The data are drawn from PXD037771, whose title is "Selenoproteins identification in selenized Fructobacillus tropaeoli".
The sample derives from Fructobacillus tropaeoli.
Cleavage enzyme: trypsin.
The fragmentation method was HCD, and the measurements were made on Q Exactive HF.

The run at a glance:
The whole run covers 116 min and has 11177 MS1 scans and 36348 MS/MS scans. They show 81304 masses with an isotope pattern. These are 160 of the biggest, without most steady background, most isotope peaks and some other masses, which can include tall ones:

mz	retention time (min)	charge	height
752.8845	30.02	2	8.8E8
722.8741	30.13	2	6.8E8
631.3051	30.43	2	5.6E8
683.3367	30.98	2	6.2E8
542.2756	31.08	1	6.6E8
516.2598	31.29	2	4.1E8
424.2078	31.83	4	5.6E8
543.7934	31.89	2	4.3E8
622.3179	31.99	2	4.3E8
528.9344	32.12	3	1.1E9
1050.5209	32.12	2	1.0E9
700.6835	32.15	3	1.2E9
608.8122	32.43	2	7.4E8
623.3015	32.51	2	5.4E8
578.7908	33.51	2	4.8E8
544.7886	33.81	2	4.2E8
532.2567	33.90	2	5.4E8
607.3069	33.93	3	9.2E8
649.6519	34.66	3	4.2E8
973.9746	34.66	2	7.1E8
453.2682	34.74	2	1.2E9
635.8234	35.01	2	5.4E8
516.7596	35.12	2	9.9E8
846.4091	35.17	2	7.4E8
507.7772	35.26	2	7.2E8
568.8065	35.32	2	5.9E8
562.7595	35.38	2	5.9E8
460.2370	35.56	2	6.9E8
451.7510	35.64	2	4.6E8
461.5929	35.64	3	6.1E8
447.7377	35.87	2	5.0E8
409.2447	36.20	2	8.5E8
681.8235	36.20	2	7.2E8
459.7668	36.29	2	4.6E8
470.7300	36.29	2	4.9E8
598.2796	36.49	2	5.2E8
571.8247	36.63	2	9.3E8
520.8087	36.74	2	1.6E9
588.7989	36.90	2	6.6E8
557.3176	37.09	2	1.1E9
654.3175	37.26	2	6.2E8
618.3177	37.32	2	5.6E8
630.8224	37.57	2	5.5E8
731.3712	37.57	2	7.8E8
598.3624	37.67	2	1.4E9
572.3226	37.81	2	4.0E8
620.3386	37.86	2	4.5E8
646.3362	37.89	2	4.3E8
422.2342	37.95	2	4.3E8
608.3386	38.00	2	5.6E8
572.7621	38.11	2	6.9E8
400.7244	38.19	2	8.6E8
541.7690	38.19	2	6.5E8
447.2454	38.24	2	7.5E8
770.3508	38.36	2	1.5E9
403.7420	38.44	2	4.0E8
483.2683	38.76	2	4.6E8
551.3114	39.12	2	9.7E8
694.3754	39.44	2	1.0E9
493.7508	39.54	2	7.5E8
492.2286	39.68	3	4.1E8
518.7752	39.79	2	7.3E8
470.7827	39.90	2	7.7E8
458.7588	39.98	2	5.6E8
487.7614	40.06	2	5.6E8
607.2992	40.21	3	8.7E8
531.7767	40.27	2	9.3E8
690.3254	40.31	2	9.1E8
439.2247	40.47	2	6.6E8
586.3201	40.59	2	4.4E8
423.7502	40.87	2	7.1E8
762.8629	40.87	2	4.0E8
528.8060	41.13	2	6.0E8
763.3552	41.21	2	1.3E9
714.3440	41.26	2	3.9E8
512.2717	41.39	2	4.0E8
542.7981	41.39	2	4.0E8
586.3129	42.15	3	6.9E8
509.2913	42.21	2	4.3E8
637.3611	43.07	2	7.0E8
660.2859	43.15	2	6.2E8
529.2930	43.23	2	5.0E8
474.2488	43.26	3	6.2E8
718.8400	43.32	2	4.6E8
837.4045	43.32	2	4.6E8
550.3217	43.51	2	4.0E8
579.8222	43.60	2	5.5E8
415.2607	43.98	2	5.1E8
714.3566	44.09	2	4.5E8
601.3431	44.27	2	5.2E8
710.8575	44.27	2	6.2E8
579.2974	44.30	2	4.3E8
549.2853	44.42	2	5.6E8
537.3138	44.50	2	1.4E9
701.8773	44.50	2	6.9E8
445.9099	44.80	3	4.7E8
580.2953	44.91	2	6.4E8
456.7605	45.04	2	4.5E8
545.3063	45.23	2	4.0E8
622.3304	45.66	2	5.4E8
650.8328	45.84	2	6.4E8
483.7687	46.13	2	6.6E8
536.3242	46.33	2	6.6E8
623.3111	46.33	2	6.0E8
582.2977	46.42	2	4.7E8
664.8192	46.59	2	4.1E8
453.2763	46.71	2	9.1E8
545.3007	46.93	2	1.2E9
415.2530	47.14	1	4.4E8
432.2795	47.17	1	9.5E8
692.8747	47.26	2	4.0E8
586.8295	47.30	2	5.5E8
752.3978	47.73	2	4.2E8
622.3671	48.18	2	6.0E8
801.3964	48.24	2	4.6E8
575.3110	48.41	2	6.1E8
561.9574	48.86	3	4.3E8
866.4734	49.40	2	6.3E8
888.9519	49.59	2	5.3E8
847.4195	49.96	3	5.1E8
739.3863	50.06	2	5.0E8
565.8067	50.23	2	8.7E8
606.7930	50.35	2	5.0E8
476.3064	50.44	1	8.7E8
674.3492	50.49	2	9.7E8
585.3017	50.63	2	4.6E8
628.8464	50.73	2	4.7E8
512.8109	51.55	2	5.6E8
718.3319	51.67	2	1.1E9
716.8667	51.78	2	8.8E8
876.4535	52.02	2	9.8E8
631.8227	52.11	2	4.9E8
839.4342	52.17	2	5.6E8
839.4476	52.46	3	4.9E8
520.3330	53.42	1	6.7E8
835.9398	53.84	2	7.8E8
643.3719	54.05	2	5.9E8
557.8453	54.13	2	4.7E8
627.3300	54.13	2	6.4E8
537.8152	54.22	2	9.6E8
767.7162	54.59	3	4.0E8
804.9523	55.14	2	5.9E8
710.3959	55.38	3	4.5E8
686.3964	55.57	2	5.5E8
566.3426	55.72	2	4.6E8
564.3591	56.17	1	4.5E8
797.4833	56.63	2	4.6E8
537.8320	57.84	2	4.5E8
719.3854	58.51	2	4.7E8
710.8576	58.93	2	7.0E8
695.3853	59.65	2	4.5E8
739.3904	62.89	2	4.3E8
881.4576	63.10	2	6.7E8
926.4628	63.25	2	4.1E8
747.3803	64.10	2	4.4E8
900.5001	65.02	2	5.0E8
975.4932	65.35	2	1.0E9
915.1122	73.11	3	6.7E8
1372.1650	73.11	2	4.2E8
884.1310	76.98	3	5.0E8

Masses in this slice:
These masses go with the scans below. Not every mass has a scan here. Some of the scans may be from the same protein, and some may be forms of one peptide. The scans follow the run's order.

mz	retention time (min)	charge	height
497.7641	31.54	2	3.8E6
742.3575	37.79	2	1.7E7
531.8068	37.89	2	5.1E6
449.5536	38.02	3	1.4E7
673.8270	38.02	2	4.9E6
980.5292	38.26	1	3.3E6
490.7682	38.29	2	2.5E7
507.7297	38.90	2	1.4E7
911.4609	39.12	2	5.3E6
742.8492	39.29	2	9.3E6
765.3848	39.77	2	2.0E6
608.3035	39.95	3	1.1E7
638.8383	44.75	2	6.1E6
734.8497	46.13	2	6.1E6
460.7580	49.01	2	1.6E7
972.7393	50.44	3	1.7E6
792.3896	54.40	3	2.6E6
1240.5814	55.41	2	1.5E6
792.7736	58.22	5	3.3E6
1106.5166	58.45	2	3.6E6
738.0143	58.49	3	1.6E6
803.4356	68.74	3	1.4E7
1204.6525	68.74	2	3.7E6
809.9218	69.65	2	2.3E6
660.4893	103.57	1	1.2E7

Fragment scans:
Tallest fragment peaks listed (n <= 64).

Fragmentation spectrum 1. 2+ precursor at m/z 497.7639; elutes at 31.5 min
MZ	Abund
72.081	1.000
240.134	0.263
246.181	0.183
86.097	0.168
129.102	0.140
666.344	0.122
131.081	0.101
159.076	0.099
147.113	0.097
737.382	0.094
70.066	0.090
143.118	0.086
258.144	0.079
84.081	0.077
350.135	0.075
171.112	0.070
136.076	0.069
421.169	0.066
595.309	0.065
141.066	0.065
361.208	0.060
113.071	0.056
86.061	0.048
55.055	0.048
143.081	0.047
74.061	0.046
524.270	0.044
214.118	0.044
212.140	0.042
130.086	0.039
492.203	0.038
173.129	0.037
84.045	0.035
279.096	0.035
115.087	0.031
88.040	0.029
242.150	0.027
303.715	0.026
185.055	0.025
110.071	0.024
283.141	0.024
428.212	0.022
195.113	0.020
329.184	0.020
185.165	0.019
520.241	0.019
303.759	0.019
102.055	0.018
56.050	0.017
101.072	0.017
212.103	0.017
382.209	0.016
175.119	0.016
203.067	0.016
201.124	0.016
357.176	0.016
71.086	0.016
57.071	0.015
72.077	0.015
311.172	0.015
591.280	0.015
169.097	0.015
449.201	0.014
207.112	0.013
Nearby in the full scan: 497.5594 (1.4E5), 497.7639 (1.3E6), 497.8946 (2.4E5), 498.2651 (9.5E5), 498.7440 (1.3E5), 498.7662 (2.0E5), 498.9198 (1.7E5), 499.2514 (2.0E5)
Possible sequences: {"GTVAAAYDVK": 0.99}
Matched peaks:
imm V: 72.081
b3-H2O+: 240.134
y2+: 246.181
y1-H2O+: 129.102
y6+: 666.344
a2+: 131.081
b2+: 159.076
y1+: 147.113
y7+: 737.382
int VA-CO: 143.118
b3+: 258.144
imm K-NH3: 84.081
int AYD: 350.135
int VA: 171.112
imm Y: 136.076
int AAYD: 421.169
y5+: 595.309
b2-H2O+: 141.066
y3+: 361.208
int AA: 143.081
imm T: 74.061
y4+: 524.270
int AAA: 214.118
y1-NH3+: 130.086
int TV-CO: 173.129
int YD: 279.096
int AA-CO: 115.087
imm D: 88.040
int VAA: 242.150
b4+: 329.184
b5-H2O+: 382.209
int TV: 201.124
b4-H2O+: 311.172
int AYDV: 449.201

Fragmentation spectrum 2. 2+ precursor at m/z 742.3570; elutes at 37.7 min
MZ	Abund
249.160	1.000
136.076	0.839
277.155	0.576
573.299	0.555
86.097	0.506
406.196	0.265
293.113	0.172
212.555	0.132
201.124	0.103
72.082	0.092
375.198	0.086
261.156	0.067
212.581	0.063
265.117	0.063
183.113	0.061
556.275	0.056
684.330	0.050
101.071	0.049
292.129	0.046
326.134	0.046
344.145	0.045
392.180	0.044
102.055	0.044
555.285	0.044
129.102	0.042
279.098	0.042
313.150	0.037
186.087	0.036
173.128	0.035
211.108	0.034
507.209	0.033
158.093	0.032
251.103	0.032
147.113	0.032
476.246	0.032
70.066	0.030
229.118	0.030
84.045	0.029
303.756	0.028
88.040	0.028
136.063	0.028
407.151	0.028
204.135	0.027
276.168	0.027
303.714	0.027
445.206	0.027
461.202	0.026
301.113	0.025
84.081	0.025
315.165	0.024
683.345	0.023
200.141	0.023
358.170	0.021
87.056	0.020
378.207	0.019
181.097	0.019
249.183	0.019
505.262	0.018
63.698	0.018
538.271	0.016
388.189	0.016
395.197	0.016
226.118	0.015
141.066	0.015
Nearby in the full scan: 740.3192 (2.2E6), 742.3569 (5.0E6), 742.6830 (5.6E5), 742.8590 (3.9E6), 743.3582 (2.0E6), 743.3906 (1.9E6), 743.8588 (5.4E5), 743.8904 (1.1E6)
Possible sequences: {"LYEVDYQPTNGGK": 0.99}
Matched peaks:
a2+: 249.160
imm Y: 136.076
b2+: 277.155
y6+: 573.299
imm L/I: 86.097
b3+: 406.196
int YE: 293.113
int EV-CO: 201.124
imm V: 72.082
y4+: 375.198
y3+: 261.156
int YE-CO: 265.117
y6-NH3+: 556.275
y7-NH3+: 684.330
imm Q: 101.071
int YQ: 292.129
int EVD-H2O: 326.134
int EVD: 344.145
int YEV: 392.180
imm E: 102.055
y6-H2O+: 555.285
y1-H2O+: 129.102
int DY: 279.098
int PTN: 313.150
int EV-H2O: 211.108
int YEVD: 507.209
int DY-CO: 251.103
y1+: 147.113
y5+: 476.246
imm P: 70.066
int EV: 229.118
imm E-H2O: 84.045
imm D: 88.040
y2+: 204.135
imm K-NH3: 84.081
y7-H2O+: 683.345
y4-NH3+: 358.170
imm N: 87.056
b4+: 505.262
b3-H2O+: 388.189
int QP: 226.118

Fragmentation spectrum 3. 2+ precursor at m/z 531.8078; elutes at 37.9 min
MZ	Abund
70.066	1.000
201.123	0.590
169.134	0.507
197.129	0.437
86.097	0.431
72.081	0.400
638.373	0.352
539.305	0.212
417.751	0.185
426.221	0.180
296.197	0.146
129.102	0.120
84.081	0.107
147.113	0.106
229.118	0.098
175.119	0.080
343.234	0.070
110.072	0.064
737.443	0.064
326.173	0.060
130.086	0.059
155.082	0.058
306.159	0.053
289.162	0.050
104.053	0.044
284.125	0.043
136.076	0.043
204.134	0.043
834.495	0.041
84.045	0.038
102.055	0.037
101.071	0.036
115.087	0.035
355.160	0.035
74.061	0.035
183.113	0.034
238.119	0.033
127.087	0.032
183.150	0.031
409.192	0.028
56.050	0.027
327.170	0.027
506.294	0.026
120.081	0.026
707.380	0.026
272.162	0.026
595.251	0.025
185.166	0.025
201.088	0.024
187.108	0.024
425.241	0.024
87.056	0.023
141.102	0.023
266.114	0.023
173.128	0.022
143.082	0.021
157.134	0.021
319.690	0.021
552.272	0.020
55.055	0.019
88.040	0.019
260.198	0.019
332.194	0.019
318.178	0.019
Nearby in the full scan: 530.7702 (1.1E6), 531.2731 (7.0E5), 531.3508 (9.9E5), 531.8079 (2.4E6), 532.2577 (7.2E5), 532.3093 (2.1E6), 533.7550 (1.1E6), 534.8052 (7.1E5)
Possible sequences: {"DLPVVIHNR": 0.99}
Matched peaks:
imm P: 70.066
a2+: 201.123
int PV-CO: 169.134
int PV: 197.129
imm L/I: 86.097
imm V: 72.081
y5+: 638.373
y4+: 539.305
y7++: 417.751
y3+: 426.221
int PVV: 296.197
b2+: 229.118
y1+: 175.119
imm H: 110.072
y6+: 737.443
b3+: 326.173
y2+: 289.162
y7+: 834.495
y3-NH3+: 409.192
b5-H2O+: 506.294
b4+: 425.241
imm N: 87.056
y5++: 319.690
a1+: 88.040

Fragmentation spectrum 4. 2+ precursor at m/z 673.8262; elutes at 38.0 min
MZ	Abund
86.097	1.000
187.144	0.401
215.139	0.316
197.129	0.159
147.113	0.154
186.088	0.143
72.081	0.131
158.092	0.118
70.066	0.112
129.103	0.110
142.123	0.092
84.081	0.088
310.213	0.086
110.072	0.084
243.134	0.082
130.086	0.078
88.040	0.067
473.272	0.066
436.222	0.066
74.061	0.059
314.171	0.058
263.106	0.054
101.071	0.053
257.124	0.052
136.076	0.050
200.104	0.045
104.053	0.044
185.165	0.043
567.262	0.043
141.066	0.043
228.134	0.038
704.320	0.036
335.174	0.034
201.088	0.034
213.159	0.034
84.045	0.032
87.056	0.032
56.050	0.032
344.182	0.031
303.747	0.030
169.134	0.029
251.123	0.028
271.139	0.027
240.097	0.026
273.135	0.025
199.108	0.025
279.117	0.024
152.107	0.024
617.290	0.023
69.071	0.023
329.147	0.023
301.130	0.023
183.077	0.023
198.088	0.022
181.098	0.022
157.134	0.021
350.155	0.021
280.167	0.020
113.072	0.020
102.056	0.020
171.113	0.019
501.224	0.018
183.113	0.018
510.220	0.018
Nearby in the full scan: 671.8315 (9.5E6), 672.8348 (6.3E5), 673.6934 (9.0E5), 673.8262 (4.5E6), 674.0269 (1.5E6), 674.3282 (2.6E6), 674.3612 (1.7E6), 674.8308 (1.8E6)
Possible sequences: {"ITLEADHMTGMK": 0.99}
Matched peaks:
imm L/I: 86.097
a2+: 187.144
b2+: 215.139
b2-H2O+: 197.129
y1+: 147.113
y1-H2O+: 129.103
imm K-NH3: 84.081
b3-H2O+: 310.213
imm H: 110.072
int LE: 243.134
y1-NH3+: 130.086
imm D: 88.040
y4+: 436.222
imm T: 74.061
int LEA: 314.171
imm M: 104.053
y5+: 567.262
y6+: 704.320
y3+: 335.174
int EA: 201.088
imm E-H2O: 84.045
int TLE: 344.182
y11++: 617.290
int EA-H2O: 183.077
imm E: 102.056
y9++: 510.220

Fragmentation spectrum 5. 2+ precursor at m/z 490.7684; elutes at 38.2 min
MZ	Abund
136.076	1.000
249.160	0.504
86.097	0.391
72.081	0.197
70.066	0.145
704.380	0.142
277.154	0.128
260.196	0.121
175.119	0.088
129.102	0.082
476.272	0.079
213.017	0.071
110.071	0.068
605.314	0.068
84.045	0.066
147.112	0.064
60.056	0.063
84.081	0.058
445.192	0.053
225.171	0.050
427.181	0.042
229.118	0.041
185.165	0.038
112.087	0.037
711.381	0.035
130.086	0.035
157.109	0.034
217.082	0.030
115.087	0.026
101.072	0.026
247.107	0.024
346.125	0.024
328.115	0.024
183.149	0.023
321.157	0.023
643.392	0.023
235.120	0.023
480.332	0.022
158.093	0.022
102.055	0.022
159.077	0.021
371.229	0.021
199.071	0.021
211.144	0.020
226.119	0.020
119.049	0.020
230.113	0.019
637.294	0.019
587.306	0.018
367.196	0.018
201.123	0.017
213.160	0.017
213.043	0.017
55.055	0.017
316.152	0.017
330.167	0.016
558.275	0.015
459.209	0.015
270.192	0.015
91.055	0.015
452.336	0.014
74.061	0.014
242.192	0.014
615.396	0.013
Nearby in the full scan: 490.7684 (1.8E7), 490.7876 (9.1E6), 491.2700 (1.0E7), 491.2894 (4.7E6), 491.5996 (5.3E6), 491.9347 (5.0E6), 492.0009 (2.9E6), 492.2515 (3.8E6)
Possible sequences: {"YLVESEIK": 0.99}
Matched peaks:
imm Y: 136.076
a2+: 249.160
imm L/I: 86.097
imm V: 72.081
y6+: 704.380
b2+: 277.154
y2+: 260.196
y1-H2O+: 129.102
y4+: 476.272
y5+: 605.314
imm E-H2O: 84.045
y1+: 147.112
imm K-NH3: 84.081
int VESE: 445.192
int VE: 229.118
int LV-CO: 185.165
y1-NH3+: 130.086
int ES: 217.082
int ESE: 346.125
int ESE-H2O: 328.115
imm E: 102.055
y3-H2O+: 371.229
int ES-H2O: 199.071
y5-H2O+: 587.306
int VE-CO: 201.123
int LV: 213.160
int VES: 316.152
int SEI: 330.167
int ESEI: 459.209

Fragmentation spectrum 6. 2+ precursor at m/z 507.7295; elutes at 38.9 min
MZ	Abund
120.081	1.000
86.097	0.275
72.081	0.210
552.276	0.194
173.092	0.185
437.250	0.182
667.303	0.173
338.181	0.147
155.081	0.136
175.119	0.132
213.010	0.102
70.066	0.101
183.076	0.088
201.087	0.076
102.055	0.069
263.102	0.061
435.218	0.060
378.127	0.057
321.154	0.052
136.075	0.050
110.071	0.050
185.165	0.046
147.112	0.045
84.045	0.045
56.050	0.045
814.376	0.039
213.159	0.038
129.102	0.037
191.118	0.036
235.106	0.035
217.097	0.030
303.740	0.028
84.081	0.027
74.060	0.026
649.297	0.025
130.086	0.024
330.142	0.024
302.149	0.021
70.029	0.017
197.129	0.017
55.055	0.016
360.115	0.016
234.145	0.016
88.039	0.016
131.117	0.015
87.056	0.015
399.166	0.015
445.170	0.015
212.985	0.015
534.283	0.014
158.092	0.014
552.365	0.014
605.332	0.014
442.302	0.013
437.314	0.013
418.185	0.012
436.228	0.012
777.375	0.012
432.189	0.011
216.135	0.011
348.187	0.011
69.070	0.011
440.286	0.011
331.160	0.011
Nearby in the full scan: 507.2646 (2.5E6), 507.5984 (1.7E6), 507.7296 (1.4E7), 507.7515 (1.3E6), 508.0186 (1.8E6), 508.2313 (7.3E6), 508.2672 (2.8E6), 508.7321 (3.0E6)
Possible sequences: {"EAFDDVYR": 0.99}
Matched peaks:
imm F: 120.081
imm V: 72.081
y4+: 552.276
a2+: 173.092
y3+: 437.250
y5+: 667.303
y2+: 338.181
y1+: 175.119
b2-H2O+: 183.076
b2+: 201.087
a1+: 102.055
int FD: 263.102
int FDD: 378.127
y2-NH3+: 321.154
imm Y: 136.075
imm E-H2O: 84.045
y6+: 814.376
int FD-CO: 235.106
y5-H2O+: 649.297
b3-H2O+: 330.142
imm D: 88.039
b4-H2O+: 445.170
y1-NH3+: 158.092
Probable co-eluting peptide: IVLNM[Oxidation]GVGDAVSNSK, charge 3, m/z 507.26; its peaks: y1+ 147.112, b2+ 213.159, y2+ 234.145, y3+ 348.187, y4+ 435.218, b4+ 440.286, y5+ 534.283, y8+ 777.375

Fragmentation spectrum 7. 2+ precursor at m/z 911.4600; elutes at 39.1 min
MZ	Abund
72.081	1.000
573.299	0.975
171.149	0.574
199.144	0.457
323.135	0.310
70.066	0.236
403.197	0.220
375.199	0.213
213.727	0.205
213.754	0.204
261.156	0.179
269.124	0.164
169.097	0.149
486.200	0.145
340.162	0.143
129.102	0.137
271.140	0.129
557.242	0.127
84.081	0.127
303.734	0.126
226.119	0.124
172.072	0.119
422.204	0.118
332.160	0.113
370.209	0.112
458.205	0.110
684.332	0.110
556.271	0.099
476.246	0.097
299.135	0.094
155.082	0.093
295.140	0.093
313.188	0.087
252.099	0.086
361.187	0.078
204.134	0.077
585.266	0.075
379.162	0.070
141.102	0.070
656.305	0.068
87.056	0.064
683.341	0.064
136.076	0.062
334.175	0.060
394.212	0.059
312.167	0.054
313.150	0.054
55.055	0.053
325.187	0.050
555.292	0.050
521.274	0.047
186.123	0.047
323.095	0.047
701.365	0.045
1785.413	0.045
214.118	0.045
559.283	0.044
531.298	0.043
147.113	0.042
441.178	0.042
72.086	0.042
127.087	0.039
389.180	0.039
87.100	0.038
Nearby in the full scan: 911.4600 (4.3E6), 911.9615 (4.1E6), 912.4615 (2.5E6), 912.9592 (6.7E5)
Possible sequences: {"VVNGPAYAVSYQPTNGGK": 0.99}
Matched peaks:
imm V: 72.081
y6+: 573.299
a2+: 171.149
b2+: 199.144
imm P: 70.066
int PAYA: 403.197
y4+: 375.199
y3+: 261.156
int NGP: 269.124
int PA: 169.097
int NGPA: 340.162
y1-H2O+: 129.102
int VNG: 271.140
imm K-NH3: 84.081
int QP: 226.119
int NG: 172.072
int PAY: 332.160
b4+: 370.209
b7-NH3+: 684.332
y6-NH3+: 556.271
y5+: 476.246
int GP: 155.082
int PTN-H2O: 295.140
b3+: 313.188
y2+: 204.134
int SYQ: 379.162
int PA-CO: 141.102
imm N: 87.056
imm Y: 136.076
int YAV: 334.175
int PTN: 313.150
y6-H2O+: 555.292
b6-NH3+: 521.274
y2-H2O+: 186.123
b7+: 701.365
int VN: 214.118
y1+: 147.113
int GP-CO: 127.087
int YQP: 389.180

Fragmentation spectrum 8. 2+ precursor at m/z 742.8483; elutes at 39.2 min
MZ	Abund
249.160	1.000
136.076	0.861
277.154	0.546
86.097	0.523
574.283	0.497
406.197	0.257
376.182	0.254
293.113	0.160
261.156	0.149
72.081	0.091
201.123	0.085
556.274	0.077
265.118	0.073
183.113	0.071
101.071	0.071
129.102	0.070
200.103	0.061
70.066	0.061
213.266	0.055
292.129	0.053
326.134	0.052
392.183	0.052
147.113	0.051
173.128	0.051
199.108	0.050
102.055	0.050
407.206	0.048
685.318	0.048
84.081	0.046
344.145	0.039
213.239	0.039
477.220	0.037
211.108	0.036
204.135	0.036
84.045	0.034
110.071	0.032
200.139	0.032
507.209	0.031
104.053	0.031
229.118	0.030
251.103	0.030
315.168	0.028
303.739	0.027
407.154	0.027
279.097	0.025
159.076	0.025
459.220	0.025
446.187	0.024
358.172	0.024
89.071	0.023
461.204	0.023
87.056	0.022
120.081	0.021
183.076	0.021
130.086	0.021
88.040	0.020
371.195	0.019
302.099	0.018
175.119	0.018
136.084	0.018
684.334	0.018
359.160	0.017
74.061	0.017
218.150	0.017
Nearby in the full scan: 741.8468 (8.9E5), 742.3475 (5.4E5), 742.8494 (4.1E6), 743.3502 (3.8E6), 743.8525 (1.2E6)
Relative to scan 2, the neutral mass is about 0.98 Da heavier. Shared peaks include scan 2's b2+, b3+, y1+, y2+ and y3+. Moved by the same mass: that scan's y4+ to 376.182, y6+ to 574.283.
Possible sequences: {"LYEVDYQPTN[Deamidated]GGK": 0.99}
Matched peaks:
a2+: 249.160
imm Y: 136.076
b2+: 277.154
imm L/I: 86.097
y6+: 574.283
b3+: 406.197
y4+: 376.182
int YE: 293.113
y3+: 261.156
imm V: 72.081
int EV-CO: 201.123
y6-H2O+: 556.274
int YE-CO: 265.118
imm Q: 101.071
y1-H2O+: 129.102
imm P: 70.066
int YQ: 292.129
int EVD-H2O: 326.134
int YEV: 392.183
y1+: 147.113
int PT: 199.108
imm E: 102.055
y7-NH3+: 685.318
imm K-NH3: 84.081
int EVD: 344.145
int EV-H2O: 211.108
y2+: 204.135
imm E-H2O: 84.045
int YEVD: 507.209
int EV: 229.118
int DY-CO: 251.103
int DYQ: 407.154
int DY: 279.097
y5-H2O+: 459.220
y4-H2O+: 358.172
y1-NH3+: 130.086
imm D: 88.040
y7-H2O+: 684.334
imm T: 74.061

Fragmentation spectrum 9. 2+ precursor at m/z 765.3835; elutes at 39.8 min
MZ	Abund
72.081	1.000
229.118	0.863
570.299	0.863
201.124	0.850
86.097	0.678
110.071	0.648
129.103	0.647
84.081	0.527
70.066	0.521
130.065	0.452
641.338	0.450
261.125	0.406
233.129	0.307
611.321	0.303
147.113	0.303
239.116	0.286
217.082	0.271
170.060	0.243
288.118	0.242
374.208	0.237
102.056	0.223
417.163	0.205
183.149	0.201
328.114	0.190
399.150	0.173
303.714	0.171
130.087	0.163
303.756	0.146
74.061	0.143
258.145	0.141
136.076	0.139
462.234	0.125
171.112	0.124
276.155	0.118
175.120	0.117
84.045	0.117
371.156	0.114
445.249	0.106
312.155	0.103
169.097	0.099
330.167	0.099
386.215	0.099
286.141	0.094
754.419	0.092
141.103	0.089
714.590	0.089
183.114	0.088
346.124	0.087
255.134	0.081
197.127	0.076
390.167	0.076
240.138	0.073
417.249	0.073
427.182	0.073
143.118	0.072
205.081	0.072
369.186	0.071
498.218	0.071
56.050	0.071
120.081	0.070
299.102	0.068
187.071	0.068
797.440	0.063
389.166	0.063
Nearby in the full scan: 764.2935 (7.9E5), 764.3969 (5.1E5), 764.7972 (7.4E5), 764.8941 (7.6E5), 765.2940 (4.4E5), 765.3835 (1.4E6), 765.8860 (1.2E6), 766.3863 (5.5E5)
Possible sequences: {"VETDAPYLAPSPNR": 0.99}
Matched peaks:
imm V: 72.081
b2+: 229.118
y5+: 570.299
a2+: 201.124
imm L/I: 86.097
imm P: 70.066
y6+: 641.338
int PY: 261.125
int PY-CO: 233.129
int TD: 217.082
int TDA: 288.118
int PYL: 374.208
imm E: 102.056
int ETDA: 417.163
int ETD-H2O: 328.114
imm T: 74.061
imm Y: 136.076
y1+: 175.120
imm E-H2O: 84.045
b3-H2O+: 312.155
int AP: 169.097
b3+: 330.167
y3+: 386.215
y7+: 754.419
int AP-CO: 141.103
int ETD: 346.124
b4-H2O+: 427.182
y3-NH3+: 369.186
b5-H2O+: 498.218
int DA: 187.071

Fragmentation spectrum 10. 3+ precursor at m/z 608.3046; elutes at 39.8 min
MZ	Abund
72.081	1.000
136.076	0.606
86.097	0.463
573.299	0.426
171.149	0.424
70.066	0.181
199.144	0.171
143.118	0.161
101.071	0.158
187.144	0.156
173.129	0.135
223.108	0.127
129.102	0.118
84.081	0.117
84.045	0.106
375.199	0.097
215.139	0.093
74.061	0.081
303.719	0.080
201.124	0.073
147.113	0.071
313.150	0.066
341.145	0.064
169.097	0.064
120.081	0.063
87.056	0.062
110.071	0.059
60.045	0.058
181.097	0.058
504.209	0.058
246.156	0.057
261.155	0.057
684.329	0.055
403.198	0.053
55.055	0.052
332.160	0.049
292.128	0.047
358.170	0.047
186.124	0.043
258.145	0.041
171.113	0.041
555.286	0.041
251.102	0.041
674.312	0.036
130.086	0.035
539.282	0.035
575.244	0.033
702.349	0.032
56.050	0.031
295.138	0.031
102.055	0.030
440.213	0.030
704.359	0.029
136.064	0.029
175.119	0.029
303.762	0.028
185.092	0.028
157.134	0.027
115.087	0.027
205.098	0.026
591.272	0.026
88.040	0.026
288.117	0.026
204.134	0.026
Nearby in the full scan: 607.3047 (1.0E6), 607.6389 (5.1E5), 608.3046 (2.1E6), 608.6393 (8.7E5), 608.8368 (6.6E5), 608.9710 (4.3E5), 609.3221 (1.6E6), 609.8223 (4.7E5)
Relative to scan 7, the neutral mass is about 0.99 Da heavier. Shared peaks include scan 7's b2+, y1+, y2+, y3+, y4+ and y6+. Shifted by that mass: scan 7's b7+ to 702.349.
Possible sequences: {"VVN[Deamidated]GPAYAVSYQPTNGGK": 0.85}
Matched peaks:
imm V: 72.081
imm Y: 136.076
y6+: 573.299
a2+: 171.149
imm P: 70.066
b2+: 199.144
int AV-CO: 143.118
imm Q: 101.071
int SY-CO: 223.108
y1-H2O+: 129.102
imm K-NH3: 84.081
imm Q-NH3: 84.045
y4+: 375.199
y1++: 74.061
y1+: 147.113
int PTN: 313.150
int N[Deamidated]GPA: 341.145
int PA: 169.097
imm N: 87.056
imm S: 60.045
y3+: 261.155
b7-H2O+: 684.329
int PAYA: 403.198
int PAY: 332.160
int YQ: 292.128
y4-NH3+: 358.170
y2-H2O+: 186.124
int AVS: 258.145
int AV: 171.113
y6-H2O+: 555.286
int SY: 251.102
y1-NH3+: 130.086
b6+: 539.282
b7+: 702.349
int PTN-H2O: 295.138
y2+: 204.134

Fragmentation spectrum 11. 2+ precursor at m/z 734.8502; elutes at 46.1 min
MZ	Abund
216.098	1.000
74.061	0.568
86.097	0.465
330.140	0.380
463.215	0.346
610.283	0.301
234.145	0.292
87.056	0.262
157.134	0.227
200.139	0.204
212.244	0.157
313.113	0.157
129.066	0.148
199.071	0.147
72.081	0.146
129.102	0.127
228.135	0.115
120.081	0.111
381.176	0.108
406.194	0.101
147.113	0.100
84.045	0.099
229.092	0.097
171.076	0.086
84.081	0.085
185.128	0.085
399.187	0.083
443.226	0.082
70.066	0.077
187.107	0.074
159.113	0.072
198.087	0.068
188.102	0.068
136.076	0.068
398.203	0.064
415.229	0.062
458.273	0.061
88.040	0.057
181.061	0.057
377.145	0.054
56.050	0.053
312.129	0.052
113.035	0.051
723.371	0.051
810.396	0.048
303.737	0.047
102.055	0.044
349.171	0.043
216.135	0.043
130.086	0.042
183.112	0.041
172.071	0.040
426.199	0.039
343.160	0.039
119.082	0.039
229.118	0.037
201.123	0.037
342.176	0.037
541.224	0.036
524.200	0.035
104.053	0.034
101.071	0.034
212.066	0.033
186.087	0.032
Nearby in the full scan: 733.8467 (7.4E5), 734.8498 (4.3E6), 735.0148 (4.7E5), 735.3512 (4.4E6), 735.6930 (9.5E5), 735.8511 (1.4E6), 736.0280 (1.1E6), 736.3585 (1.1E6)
Possible sequences: {"TNNLDTSIFGGDSK": 0.99}
Matched peaks:
b2+: 216.098
a1+: 74.061
imm L/I: 86.097
b3+: 330.140
y5+: 463.215
y6+: 610.283
y2+: 234.145
imm N: 87.056
int NL-CO: 200.139
b3-NH3+: 313.113
b2-NH3+: 199.071
y1-H2O+: 129.102
int NL: 228.135
imm F: 120.081
y4+: 406.194
y1+: 147.113
int NN: 229.092
imm K-NH3: 84.081
b4+: 443.226
b2-H2O+: 198.087
a2+: 188.102
a4+: 415.229
imm D: 88.040
int FGGD: 377.145
b3-H2O+: 312.129
y7+: 723.371
y8+: 810.396
y3+: 349.171
y2-H2O+: 216.135
y1-NH3+: 130.086
int SI-H2O: 183.112
b4-NH3+: 426.199
int NLD: 343.160
int LD: 229.118
int SI: 201.123
int NNL: 342.176
b5-NH3+: 541.224

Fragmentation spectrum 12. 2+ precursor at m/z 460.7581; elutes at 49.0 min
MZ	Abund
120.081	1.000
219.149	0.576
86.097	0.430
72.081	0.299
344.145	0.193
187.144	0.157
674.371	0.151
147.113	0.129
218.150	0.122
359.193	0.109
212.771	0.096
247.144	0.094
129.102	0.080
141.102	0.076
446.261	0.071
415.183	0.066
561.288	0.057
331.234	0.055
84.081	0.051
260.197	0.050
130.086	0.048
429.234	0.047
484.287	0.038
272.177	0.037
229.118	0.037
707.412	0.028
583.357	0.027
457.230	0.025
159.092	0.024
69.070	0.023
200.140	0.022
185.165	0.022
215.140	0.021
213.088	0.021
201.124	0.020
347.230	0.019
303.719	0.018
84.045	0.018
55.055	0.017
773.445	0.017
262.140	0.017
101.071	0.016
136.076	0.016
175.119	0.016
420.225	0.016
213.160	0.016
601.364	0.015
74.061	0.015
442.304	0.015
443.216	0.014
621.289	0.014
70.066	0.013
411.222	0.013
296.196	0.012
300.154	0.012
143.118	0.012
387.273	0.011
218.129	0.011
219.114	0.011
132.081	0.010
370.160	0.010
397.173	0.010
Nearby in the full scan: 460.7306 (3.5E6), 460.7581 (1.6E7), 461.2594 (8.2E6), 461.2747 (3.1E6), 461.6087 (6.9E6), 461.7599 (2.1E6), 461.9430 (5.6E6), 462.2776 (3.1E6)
Possible sequences: {"FVIDDLAK": 0.99}
Matched peaks:
imm F: 120.081
a2+: 219.149
imm L/I: 86.097
imm V: 72.081
int IDD: 344.145
y6+: 674.371
y1+: 147.113
y2+: 218.150
b2+: 247.144
y1-H2O+: 129.102
y4+: 446.261
int DDLA: 415.183
y5+: 561.288
y3+: 331.234
imm K-NH3: 84.081
y1-NH3+: 130.086
y4-NH3+: 429.234
int ID: 229.118
int IDDL: 457.230
y2-H2O+: 200.140
int VI-CO: 185.165
y2-NH3+: 201.124
y7+: 773.445
int VI: 213.160
int VIDD: 443.216
int DLA: 300.154

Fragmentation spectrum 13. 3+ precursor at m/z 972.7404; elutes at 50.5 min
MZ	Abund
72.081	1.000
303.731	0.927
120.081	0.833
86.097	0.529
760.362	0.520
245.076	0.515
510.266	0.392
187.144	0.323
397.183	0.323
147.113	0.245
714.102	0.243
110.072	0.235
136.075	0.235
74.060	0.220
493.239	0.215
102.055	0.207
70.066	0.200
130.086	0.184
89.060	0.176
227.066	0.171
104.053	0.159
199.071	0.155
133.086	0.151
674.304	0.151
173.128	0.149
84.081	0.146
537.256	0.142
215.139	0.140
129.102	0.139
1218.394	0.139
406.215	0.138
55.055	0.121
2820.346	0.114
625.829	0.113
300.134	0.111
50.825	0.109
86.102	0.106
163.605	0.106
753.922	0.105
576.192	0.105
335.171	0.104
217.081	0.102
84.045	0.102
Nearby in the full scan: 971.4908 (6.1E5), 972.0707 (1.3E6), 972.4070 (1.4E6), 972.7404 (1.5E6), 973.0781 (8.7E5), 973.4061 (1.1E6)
Possible sequences: {"EDFSDMMDHQEGDTVTLTSTHMAGMK at M+2": 0.60}
Matched peaks:
imm V: 72.081
imm F: 120.081
imm L/I: 86.097
b2+: 245.076
int TL-CO: 187.144
y1+: 147.113
imm H: 110.072
y1++: 74.060
a1+: 102.055
y1-NH3+: 130.086
b2-H2O+: 227.066
imm M: 104.053
y6+: 674.304
imm K-NH3: 84.081
y5+: 537.256
int TL: 215.139
y1-H2O+: 129.102
y4+: 406.215
b5-H2O+: 576.192
y3+: 335.171
a2+: 217.081
imm E-H2O: 84.045

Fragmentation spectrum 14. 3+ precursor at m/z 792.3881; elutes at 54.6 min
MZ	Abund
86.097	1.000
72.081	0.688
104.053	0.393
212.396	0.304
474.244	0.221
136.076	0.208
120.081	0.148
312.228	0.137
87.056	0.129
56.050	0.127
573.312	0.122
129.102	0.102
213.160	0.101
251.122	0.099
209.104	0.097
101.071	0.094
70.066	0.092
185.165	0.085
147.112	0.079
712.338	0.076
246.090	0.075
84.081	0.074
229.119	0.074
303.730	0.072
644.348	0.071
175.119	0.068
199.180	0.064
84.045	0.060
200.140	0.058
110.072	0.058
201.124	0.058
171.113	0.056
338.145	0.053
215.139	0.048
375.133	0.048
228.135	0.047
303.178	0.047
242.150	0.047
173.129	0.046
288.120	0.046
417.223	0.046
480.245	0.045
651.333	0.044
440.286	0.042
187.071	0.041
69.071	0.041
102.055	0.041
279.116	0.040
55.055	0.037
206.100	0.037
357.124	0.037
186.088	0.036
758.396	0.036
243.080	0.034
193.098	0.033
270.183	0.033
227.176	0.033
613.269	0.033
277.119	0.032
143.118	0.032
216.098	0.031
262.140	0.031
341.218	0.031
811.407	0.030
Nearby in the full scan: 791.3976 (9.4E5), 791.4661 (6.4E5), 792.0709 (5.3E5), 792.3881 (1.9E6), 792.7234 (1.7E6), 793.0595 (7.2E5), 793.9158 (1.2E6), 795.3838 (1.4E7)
Possible sequences: {"AHEFQVVEMNIVGYNAVGNQR": 0.99}
Matched peaks:
imm L/I: 86.097
imm V: 72.081
imm M: 104.053
y4+: 474.244
imm Y: 136.076
imm F: 120.081
imm N: 87.056
y5+: 573.312
int IV: 213.160
b2+: 209.104
imm Q: 101.071
int IV-CO: 185.165
b6+: 712.338
int MN: 246.090
int VE: 229.119
y6+: 644.348
y1+: 175.119
imm E-H2O: 84.045
int QV-CO: 200.140
imm H: 110.072
int VE-CO: 201.124
int AV: 171.113
b3+: 338.145
int EMN: 375.133
int QV: 228.135
y2+: 303.178
y3+: 417.223
imm E: 102.055
int EMN-H2O: 357.124
int NA: 186.088
y7+: 758.396
int IVG: 270.183
b5+: 613.269
int EF: 277.119
int AV-CO: 143.118
b7+: 811.407

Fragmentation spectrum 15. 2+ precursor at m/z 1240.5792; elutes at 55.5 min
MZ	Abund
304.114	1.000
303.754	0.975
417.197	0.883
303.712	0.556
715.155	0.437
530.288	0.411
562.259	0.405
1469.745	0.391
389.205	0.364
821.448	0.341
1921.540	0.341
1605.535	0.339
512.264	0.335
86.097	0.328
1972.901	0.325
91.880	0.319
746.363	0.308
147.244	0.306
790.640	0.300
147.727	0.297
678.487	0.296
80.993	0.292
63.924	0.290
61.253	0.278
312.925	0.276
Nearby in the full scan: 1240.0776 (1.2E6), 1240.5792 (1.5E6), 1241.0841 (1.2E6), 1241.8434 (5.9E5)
Possible sequences: {"STDLLVDDLEDSSTVGGNVSDNAR at M+1": 0.60}
Matched peaks:
b3+: 304.114
b4+: 417.197
b5+: 530.288
y5+: 562.259
a4+: 389.205
b5-H2O+: 512.264
imm L/I: 86.097

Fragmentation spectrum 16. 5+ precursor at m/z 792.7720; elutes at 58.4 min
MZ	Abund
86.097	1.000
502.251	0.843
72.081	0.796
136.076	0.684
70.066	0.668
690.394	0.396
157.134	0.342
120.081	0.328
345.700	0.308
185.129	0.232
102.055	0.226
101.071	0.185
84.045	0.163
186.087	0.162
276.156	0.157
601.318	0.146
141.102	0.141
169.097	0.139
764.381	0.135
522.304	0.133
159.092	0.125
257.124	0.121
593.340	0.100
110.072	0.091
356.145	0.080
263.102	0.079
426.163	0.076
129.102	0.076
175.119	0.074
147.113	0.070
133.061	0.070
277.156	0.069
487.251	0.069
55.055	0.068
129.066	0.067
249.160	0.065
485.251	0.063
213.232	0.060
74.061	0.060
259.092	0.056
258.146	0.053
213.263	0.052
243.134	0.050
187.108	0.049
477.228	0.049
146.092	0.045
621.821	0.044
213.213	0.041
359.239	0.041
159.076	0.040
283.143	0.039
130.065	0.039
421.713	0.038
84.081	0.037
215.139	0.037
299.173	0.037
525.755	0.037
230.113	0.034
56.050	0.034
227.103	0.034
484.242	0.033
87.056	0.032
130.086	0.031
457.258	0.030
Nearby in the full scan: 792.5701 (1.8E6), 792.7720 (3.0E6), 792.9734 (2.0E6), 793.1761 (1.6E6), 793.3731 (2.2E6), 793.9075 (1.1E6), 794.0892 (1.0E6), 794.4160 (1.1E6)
Possible sequences: {"AIYHPNEQPAPSYDSHTHLNDDELYFDVPAYLAR at M+1": 0.85}
Matched peaks:
imm L/I: 86.097
imm V: 72.081
imm Y: 136.076
imm P: 70.066
y6+: 690.394
a2+: 157.134
imm F: 120.081
y6++: 345.700
b2+: 185.129
imm E: 102.055
imm Q: 101.071
imm E-H2O: 84.045
int PA-CO: 141.102
int PA: 169.097
y4+: 522.304
y5+: 593.340
imm H: 110.072
int FD: 263.102
int YFD: 426.163
y1+: 175.119
int IY: 277.156
int IY-CO: 249.160
b4+: 485.251
imm T: 74.061
int EL: 243.134
b8++: 477.228
y3+: 359.239
int EL-CO: 215.139
b9++: 525.755
imm N: 87.056
a4+: 457.258

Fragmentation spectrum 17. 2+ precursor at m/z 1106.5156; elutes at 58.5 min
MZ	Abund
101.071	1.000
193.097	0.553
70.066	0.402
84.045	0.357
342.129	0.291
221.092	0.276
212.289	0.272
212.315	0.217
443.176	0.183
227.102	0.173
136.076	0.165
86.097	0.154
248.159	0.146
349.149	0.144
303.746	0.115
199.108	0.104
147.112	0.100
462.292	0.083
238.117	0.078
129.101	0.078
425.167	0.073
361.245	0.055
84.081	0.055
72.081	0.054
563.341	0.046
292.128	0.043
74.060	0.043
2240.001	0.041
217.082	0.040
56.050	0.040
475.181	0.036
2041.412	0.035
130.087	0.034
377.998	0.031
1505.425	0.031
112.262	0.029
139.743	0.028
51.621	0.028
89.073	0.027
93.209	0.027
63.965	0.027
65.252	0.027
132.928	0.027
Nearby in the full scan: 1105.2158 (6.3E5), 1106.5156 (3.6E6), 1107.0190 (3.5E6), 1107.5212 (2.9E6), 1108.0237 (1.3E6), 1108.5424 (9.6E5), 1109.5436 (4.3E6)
Possible sequences: {"GYQPEDTPDFDEAALTTLTK": 0.90}
Matched peaks:
imm Q: 101.071
a2+: 193.097
imm P: 70.066
imm E-H2O: 84.045
int PED: 342.129
b2+: 221.092
int PEDT: 443.176
imm Y: 136.076
imm L/I: 86.097
y2+: 248.159
b3+: 349.149
y1+: 147.112
y4+: 462.292
y1-H2O+: 129.101
y3+: 361.245
imm K-NH3: 84.081
y5+: 563.341
imm T: 74.060
int PDFD: 475.181
y1-NH3+: 130.087

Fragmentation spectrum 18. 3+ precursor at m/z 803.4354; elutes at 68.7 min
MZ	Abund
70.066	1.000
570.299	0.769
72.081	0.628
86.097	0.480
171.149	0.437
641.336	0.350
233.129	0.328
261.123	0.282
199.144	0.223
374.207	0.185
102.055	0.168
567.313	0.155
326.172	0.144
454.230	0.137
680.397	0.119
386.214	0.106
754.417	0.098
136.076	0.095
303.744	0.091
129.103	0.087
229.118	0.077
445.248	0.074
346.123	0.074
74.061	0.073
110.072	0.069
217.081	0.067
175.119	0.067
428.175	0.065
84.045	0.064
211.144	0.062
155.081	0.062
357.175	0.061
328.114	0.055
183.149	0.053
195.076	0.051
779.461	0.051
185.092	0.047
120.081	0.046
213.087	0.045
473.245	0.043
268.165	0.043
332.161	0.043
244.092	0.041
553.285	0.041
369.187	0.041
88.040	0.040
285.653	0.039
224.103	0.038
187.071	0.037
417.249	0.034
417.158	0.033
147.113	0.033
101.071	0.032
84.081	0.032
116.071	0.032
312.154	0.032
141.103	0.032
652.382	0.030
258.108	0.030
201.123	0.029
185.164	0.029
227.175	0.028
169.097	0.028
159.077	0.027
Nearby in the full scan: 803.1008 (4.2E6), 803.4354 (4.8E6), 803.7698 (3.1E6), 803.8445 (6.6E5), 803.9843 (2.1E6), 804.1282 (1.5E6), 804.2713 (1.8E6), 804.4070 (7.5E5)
Possible sequences: {"VVPLDQILVETDAPYLAPSPNR at M+1": 0.85}
Matched peaks:
imm P: 70.066
y5+: 570.299
imm V: 72.081
imm L/I: 86.097
a2+: 171.149
y6+: 641.336
int PY-CO: 233.129
int PY: 261.123
b2+: 199.144
int PYL: 374.207
imm E: 102.055
int PLDQI: 567.313
int PLD: 326.172
int PLDQ: 454.230
int PLDQIL: 680.397
y3+: 386.214
y7+: 754.417
imm Y: 136.076
int LD: 229.118
int APYL: 445.248
int ETD: 346.123
imm T: 74.061
int TD: 217.081
y1+: 175.119
imm E-H2O: 84.045
int PL: 211.144
int LDQ: 357.175
int ETD-H2O: 328.114
int PL-CO: 183.149
int PS: 185.092
y4+: 473.245
int APY: 332.161
int DQ: 244.092
y3-NH3+: 369.187
imm D: 88.040
y5++: 285.653
int DA: 187.071
int ETDA: 417.158
imm Q: 101.071
int AP-CO: 141.103
int LD-CO: 201.123
int IL: 227.175
int AP: 169.097
int DA-CO: 159.077

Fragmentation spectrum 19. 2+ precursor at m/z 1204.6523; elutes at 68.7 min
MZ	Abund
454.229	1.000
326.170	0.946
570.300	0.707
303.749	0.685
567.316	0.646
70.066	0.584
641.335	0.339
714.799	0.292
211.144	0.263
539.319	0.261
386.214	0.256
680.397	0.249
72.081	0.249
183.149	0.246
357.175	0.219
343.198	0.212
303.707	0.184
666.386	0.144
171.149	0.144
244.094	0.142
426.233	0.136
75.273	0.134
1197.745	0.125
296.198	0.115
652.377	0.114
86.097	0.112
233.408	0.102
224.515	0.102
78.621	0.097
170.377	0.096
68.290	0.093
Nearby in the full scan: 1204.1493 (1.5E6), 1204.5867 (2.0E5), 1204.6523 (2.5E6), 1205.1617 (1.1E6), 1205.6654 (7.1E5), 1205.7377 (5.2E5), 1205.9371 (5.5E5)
Possible sequences: {"VVPLDQILVETDAPYLAPSPNR at M+1": 0.60}
Matched peaks:
int PLDQ: 454.229
int PLD: 326.170
y5+: 570.300
int PLDQI: 567.316
imm P: 70.066
y6+: 641.335
y3+: 386.214
int PLDQIL: 680.397
imm V: 72.081
int LDQ: 357.175
a2+: 171.149
b3+: 296.198
b6+: 652.377
imm L/I: 86.097

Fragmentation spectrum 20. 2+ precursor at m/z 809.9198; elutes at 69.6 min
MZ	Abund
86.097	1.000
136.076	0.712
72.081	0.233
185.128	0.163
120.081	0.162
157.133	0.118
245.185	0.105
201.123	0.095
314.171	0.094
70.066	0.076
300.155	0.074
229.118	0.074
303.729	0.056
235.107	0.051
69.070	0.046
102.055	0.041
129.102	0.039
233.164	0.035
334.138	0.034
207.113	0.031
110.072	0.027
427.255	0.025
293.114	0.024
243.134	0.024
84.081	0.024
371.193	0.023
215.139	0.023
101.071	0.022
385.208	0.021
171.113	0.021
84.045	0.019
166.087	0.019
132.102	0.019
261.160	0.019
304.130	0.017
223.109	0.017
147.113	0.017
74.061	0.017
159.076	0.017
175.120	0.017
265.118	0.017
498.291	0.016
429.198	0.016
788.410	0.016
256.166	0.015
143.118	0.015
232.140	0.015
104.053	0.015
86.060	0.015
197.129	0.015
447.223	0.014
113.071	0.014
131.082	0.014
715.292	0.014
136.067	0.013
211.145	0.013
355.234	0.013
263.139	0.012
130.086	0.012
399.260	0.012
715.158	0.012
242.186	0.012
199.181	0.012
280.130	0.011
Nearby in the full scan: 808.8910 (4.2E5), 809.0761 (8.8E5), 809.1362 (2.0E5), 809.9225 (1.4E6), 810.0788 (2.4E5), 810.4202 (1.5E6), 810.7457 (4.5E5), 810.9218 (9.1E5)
Possible sequences: {"ALEIAQENDGVYAIL": 0.50}
Matched peaks:
imm L/I: 86.097
imm Y: 136.076
imm V: 72.081
b2+: 185.128
a2+: 157.133
y2+: 245.185
b3+: 314.171
int YA: 235.107
imm E: 102.055
int YA-CO: 207.113
b4+: 427.255
int LE: 243.134
int LE-CO: 215.139
imm Q: 101.071
imm E-H2O: 84.045
y1+: 132.102
b5+: 498.291
int VY: 263.139
a4+: 399.260

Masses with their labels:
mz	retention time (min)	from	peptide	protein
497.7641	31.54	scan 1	GTVAAAYDVK	DUF1541 domain-containing protein (A0A3F3HF00)
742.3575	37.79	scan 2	LYEVDYQPTNGGK	DUF1541 domain-containing protein (A0A3F3HF00)
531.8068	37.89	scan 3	DLPVVIHNR	Mg-dependent DNase (A0A3F3GYH6)
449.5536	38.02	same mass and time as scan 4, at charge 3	ITLEADHMTGMK	DUF1541 domain-containing protein (A0A3F3HF00)
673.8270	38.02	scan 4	ITLEADHMTGMK	DUF1541 domain-containing protein (A0A3F3HF00)
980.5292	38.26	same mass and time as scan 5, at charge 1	YLVESEIK	DUF1541 domain-containing protein (A0A3F3HF00)
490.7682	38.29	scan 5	YLVESEIK	DUF1541 domain-containing protein (A0A3F3HF00)
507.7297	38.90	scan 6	EAFDDVYR	Mg-dependent DNase (A0A3F3GYH6)
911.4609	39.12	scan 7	VVNGPAYAVSYQPTNGGK	DUF1541 domain-containing protein (A0A3F3HF00)
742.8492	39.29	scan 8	LYEVDYQPTN[Deamidated]GGK	DUF1541 domain-containing protein (A0A3F3HF00)
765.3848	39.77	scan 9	VETDAPYLAPSPNR	Mg-dependent DNase (A0A3F3GYH6)
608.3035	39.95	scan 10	VVN[Deamidated]GPAYAVSYQPTNGGK	DUF1541 domain-containing protein (A0A3F3HF00)
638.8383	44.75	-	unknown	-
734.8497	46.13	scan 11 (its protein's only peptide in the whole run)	TNNLDTSIFGGDSK	Lysozyme (A0ABM9MQY5) (rests on one peptide)
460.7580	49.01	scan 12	FVIDDLAK	Mg-dependent DNase (A0A3F3GYH6)
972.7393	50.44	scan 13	EDFSDMMDHQEGDTVTLTSTHMAGMK at M+2 (uncertain)	DUF1541 domain-containing protein (A0A3F3HF00), if the peptide is right
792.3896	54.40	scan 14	AHEFQVVEMNIVGYNAVGNQR	Mg-dependent DNase (A0A3F3GYH6)
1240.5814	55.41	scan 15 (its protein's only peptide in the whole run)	STDLLVDDLEDSSTVGGNVSDNAR at M+1 (uncertain)	Lysozyme (A0ABM9MQY5), if the peptide is right (rests on one peptide)
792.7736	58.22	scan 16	AIYHPNEQPAPSYDSHTHLNDDELYFDVPAYLAR at M+1	Mg-dependent DNase (A0A3F3GYH6)
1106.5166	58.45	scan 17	GYQPEDTPDFDEAALTTLTK	Mg-dependent DNase (A0A3F3GYH6)
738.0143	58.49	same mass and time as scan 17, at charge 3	GYQPEDTPDFDEAALTTLTK	Mg-dependent DNase (A0A3F3GYH6)
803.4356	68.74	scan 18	VVPLDQILVETDAPYLAPSPNR at M+1	Mg-dependent DNase (A0A3F3GYH6)
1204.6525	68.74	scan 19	VVPLDQILVETDAPYLAPSPNR at M+1 (uncertain)	Mg-dependent DNase (A0A3F3GYH6), if the peptide is right
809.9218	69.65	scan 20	ALEIAQENDGVYAIL (only a guess)	Mg-dependent DNase (A0A3F3GYH6), if the peptide is right
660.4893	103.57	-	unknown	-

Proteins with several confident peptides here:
- Scans 1, 2, 4, 5, 7, 8 and 10: 5 peptides of DUF1541 domain-containing protein (FTRO_0030530, A0A3F3HF00). These scans cover residues 86-97, 101-123, 168-185 and 192-199 of its 201 residues. Scan 13 may belong here too.
- Scans 3, 6, 9, 12, 14, 16, 17 and 18: 8 peptides of Mg-dependent DNase (FTRO_0030610, A0A3F3GYH6). These scans cover residues 2-56, 72-91, 132-148, 200-221 and 232-239 of its 264 residues. Scans 19 and 20 may belong here too.